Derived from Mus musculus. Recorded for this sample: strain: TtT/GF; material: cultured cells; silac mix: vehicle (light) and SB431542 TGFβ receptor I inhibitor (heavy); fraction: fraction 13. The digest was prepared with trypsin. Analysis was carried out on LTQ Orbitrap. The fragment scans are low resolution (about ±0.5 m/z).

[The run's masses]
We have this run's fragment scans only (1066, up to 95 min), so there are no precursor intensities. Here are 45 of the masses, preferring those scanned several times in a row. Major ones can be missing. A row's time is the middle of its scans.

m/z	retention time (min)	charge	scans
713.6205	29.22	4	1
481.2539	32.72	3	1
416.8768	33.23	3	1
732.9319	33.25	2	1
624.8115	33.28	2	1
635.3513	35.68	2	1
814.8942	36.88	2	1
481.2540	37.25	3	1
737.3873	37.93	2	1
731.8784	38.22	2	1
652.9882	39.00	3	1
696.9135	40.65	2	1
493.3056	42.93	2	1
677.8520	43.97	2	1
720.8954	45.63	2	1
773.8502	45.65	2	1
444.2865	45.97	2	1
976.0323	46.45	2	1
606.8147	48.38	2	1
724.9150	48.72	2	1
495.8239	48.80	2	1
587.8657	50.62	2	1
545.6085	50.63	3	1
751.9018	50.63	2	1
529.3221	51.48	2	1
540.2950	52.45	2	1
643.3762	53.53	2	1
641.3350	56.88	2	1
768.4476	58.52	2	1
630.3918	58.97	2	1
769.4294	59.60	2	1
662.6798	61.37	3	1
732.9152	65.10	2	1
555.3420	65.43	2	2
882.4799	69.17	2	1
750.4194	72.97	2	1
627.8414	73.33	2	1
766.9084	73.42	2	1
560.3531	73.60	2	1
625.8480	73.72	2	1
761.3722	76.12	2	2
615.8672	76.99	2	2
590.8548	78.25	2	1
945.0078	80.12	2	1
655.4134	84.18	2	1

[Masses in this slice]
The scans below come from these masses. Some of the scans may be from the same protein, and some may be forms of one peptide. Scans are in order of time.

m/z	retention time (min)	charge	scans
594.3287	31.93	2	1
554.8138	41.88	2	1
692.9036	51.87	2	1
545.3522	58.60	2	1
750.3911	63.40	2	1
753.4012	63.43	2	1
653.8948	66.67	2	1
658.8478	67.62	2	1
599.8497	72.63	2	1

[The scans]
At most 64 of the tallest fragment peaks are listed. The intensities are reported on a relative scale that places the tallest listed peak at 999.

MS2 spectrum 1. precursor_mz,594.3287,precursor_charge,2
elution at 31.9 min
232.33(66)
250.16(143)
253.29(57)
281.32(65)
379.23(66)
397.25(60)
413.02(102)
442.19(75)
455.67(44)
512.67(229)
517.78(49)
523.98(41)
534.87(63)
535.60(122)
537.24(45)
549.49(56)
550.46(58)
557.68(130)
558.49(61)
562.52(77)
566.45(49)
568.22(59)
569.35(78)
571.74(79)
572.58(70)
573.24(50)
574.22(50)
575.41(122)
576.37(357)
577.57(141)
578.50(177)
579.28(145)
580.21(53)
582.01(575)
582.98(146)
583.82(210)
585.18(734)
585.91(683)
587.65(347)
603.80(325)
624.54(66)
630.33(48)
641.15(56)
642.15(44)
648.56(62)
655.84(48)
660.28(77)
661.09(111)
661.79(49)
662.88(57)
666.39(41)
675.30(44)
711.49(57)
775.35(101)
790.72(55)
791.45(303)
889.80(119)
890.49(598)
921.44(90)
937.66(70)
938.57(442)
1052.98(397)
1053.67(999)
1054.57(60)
Proposed sequence: K(+6)YVSQYYPK(+6)
Certainty: secure
Next best: none close
Annotation: y2 at 250.16, b2-NH3 at 281.32, b3-H2O at 379.23, b3 at 397.25, y3 at 413.02, y4 at 576.37, y4+i at 577.57, p-H2O²⁺ at 585.18, b6 at 775.35, y6 at 791.45, y7 at 890.49, b7-NH3 at 921.44, b7 at 938.57, y8 at 1053.67, y8+i at 1054.57

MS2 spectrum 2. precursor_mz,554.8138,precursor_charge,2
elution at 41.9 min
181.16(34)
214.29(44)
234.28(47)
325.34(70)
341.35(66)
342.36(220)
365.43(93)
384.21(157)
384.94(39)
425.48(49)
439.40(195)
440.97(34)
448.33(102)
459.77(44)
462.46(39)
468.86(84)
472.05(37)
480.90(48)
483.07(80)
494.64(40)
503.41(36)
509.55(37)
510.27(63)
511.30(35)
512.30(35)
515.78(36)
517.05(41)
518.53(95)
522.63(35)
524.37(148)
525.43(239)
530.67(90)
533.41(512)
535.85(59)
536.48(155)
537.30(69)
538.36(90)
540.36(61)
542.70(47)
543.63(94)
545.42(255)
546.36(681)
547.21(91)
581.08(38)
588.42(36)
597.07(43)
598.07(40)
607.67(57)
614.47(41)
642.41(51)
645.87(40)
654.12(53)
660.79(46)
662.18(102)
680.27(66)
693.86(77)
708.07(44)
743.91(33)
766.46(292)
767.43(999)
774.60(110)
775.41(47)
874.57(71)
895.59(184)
Proposed sequence: VNQPASFAIR(+6)
Certainty: secure
Next best: none close
Annotation: b2 at 214.29, b3-NH3 at 325.34, b3 at 342.36, y3 at 365.43, b4 at 439.40, y8²⁺ at 448.33, y7 at 767.43, y8 at 895.59

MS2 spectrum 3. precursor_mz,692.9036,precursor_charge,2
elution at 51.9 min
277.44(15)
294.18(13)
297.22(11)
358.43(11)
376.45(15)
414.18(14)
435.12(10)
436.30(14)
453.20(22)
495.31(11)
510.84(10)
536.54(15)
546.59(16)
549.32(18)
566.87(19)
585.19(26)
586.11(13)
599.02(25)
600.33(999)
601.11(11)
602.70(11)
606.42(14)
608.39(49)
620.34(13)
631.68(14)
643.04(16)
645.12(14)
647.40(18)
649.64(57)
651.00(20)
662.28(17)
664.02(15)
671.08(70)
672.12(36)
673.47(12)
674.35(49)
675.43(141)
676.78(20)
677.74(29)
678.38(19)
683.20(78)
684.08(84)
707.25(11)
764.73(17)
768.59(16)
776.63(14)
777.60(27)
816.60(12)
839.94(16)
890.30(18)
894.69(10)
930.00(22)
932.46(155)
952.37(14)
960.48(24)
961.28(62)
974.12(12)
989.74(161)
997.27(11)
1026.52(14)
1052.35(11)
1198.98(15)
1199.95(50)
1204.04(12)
Proposed sequence: GQPLGPAGVQVSLR(+6)
Certainty: secure
Next best: none close
Annotation: b5 at 453.20, y12²⁺ at 600.33, y5 at 608.39, p-H2O²⁺ at 684.08, b9 at 777.60, y9 at 932.46, y10 at 989.74, y12 at 1199.95

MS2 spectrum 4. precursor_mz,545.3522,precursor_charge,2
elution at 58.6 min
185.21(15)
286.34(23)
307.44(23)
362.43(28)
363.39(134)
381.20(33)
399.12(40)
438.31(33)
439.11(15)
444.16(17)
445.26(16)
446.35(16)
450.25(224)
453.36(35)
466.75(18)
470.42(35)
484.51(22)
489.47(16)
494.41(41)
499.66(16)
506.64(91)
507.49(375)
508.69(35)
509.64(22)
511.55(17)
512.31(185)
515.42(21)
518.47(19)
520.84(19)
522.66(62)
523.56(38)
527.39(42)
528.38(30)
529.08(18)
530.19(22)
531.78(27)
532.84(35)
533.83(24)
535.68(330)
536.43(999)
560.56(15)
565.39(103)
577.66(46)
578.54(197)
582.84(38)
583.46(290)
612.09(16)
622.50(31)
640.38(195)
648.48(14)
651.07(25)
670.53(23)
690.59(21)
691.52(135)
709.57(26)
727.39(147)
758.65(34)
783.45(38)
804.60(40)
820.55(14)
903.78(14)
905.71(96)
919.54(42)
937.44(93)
Proposed sequence: ALTLIAGSPLK(+6)
Certainty: secure
Next best: none close
Annotation: b3 at 286.34, y3 at 363.39, b4-H2O at 381.20, y4 at 450.25, y9²⁺ at 453.36, a5 at 484.51, b5-H2O at 494.41, y5 at 507.49, b5 at 512.31, p-H2O²⁺ at 536.43, b6-H2O at 565.39, y6 at 578.54, b6 at 583.46, b7-H2O at 622.50, b7 at 640.38, y7 at 691.52, b8-H2O at 709.57, b8 at 727.39, y8 at 804.60, y9 at 905.71, b10-H2O at 919.54, b10 at 937.44

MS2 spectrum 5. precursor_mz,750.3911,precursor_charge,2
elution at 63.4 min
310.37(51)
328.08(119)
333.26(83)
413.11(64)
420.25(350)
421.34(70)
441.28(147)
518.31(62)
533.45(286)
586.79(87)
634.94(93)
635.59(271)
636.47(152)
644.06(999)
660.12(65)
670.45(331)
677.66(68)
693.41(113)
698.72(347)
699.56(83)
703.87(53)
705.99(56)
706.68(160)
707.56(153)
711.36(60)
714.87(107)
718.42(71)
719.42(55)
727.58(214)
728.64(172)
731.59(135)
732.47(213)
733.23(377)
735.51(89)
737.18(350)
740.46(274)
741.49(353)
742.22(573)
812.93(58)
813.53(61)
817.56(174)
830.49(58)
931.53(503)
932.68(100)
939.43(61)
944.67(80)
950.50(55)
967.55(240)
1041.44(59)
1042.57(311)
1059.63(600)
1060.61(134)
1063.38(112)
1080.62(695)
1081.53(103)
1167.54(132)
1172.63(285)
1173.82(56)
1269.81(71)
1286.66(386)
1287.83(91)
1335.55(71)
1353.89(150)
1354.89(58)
Proposed sequence: NVNIQNFHISWK
Certainty: secure
Next best: none close
Annotation: b3 at 328.08, y2 at 333.26, y3 at 420.25, y3+i at 421.34, b4 at 441.28, y4 at 533.45, y9²⁺ at 586.79, y10-H2O²⁺ at 634.94, y10²⁺ at 644.06, y5 at 670.45, y11²⁺ at 693.41, p-H2O²⁺ at 741.49, b7-NH3 at 813.53, y6 at 817.56, b7 at 830.49, y7 at 931.53, y7+i at 932.68, b8-NH3 at 950.50, b8 at 967.55, y8-NH3 at 1042.57, y8 at 1059.63, y8+i at 1060.61, b9 at 1080.62, b9+i at 1081.53, b10 at 1167.54, y9 at 1172.63, y9+i at 1173.82, y10-NH3 at 1269.81, y10 at 1286.66, y10+i at 1287.83

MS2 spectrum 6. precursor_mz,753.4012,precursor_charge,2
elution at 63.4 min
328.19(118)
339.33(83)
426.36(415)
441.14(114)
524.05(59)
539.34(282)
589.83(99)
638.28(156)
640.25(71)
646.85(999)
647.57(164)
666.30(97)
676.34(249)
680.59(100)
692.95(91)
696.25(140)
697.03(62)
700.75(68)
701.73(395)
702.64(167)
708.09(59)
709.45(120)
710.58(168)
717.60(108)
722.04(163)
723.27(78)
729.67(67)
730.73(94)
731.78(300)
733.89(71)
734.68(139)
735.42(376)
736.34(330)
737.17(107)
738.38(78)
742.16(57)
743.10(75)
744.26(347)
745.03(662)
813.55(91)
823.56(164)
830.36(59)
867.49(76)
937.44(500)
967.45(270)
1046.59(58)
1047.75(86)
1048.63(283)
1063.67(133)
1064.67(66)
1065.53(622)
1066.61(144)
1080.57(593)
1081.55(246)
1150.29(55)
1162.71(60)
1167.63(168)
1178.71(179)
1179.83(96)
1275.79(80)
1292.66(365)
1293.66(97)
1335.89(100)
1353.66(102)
Relative to scan 5, this peptide measures about 6.02 Da heavier. The peaks in common include scan 5's b3, b4, b7, b8, b9 and b10. Shifted by that mass: that scan's y2 to 339.33, y3 to 426.36, y4 to 539.34, y5 to 676.34, y6 to 823.56.
Proposed sequence: NVNIQNFHISWK(+6)
Certainty: secure
Next best: none close
Annotation: b3 at 328.19, y2 at 339.33, y3 at 426.36, b4 at 441.14, y4 at 539.34, y9²⁺ at 589.83, y10²⁺ at 646.85, b6-NH3 at 666.30, y5 at 676.34, p-H2O²⁺ at 744.26, y6 at 823.56, b7 at 830.36, y7 at 937.44, b8 at 967.45, y8-NH3 at 1048.63, y8 at 1065.53, y8+i at 1066.61, b9 at 1080.57, b9+i at 1081.55, b10 at 1167.63, y9 at 1178.71, y9+i at 1179.83, y10 at 1292.66, y10+i at 1293.66, b11 at 1353.66

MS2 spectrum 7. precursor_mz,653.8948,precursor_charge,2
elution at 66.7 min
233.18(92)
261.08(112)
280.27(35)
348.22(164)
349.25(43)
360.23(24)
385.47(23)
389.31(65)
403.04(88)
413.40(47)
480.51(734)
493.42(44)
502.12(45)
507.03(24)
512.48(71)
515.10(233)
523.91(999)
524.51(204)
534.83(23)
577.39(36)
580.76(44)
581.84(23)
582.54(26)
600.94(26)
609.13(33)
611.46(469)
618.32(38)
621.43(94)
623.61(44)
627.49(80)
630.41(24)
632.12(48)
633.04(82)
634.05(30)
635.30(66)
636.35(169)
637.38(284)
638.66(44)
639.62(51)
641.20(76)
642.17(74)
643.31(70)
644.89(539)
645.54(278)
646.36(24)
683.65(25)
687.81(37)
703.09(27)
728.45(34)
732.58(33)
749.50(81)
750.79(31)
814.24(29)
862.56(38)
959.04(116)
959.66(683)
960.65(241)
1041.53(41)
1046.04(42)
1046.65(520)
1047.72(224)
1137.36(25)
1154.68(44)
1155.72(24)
Proposed sequence: FLSPLQQNLLK(+6)
Certainty: secure
Next best: none close
Annotation: a2 at 233.18, b2 at 261.08, b3 at 348.22, y8²⁺ at 480.51, y4 at 493.42, y9²⁺ at 523.91, y5 at 621.43, p-H2O²⁺ at 644.89, y6 at 749.50, y7 at 862.56, y8 at 959.66, y8+i at 960.65, b9 at 1041.53, y9 at 1046.65, y9+i at 1047.72, b10 at 1154.68, b10+i at 1155.72

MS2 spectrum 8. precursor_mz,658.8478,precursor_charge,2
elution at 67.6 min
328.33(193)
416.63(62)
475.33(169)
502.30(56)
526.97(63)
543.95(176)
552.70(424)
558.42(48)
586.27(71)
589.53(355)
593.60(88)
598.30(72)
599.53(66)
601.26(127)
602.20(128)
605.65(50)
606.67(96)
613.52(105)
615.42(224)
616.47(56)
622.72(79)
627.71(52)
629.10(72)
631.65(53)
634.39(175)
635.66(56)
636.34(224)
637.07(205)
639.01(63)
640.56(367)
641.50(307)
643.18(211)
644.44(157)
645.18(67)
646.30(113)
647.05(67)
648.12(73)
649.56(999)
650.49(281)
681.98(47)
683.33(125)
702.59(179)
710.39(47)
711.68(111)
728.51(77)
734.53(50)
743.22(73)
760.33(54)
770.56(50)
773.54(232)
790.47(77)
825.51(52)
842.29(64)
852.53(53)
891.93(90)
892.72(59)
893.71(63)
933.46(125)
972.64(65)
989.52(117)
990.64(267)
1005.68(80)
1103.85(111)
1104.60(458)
Proposed sequence: LVNGC(cam)ALNFFR(+6)
Certainty: secure
Next best: none close
Annotation: y2 at 328.33, y3 at 475.33, y9²⁺ at 552.70, y4 at 589.53, b6-NH3 at 598.30, b6 at 615.42, b6+i at 616.47, p-H2O²⁺ at 649.56, y5 at 702.59, b7-H2O at 710.39, b7 at 728.51, y6 at 773.54, b8-NH3 at 825.51, y7 at 933.46, b9 at 989.52, y8 at 990.64, y9 at 1104.60

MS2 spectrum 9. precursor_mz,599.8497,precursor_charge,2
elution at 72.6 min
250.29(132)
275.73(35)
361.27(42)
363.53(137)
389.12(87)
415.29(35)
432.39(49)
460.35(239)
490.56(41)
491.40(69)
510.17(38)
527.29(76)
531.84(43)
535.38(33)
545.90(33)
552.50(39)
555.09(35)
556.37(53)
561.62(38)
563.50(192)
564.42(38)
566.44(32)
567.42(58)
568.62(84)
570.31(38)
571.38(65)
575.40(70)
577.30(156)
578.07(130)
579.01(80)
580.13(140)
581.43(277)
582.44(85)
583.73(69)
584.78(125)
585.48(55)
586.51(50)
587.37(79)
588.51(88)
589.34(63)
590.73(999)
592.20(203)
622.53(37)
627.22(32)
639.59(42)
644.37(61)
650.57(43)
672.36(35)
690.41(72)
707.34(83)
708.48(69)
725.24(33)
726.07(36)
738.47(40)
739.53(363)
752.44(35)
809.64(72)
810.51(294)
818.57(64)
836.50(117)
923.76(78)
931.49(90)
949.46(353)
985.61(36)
Proposed sequence: AGFLAFTQLPK(+6)
Certainty: secure
Next best: none close
Annotation: y2 at 250.29, y3 at 363.53, b4 at 389.12, b5 at 460.35, y4 at 491.40, y5-NH3 at 575.40, p-H2O²⁺ at 590.73, b7-H2O at 690.41, y6 at 739.53, y7 at 810.51, b8-H2O at 818.57, b8 at 836.50, y8 at 923.76, b9-H2O at 931.49, b9 at 949.46

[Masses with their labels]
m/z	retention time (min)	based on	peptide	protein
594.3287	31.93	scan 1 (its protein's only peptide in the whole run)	K(+6)YVSQYYPK(+6)	Hp1bp3 (rests on one peptide)
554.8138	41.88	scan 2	VNQPASFAIR(+6)	Flnb
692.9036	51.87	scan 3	GQPLGPAGVQVSLR(+6)	Nomo1
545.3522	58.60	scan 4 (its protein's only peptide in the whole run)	ALTLIAGSPLK(+6)	Cand1 (rests on one peptide)
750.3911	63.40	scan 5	NVNIQNFHISWK	Actn1
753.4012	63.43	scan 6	NVNIQNFHISWK(+6)	Actn1
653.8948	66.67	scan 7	FLSPLQQNLLK(+6)	Uggt1
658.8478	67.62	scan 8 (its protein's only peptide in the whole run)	LVNGC(cam)ALNFFR(+6)	Ndufa8 (rests on one peptide)
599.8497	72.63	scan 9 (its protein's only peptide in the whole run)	AGFLAFTQLPK(+6)	Dnajc13 (rests on one peptide)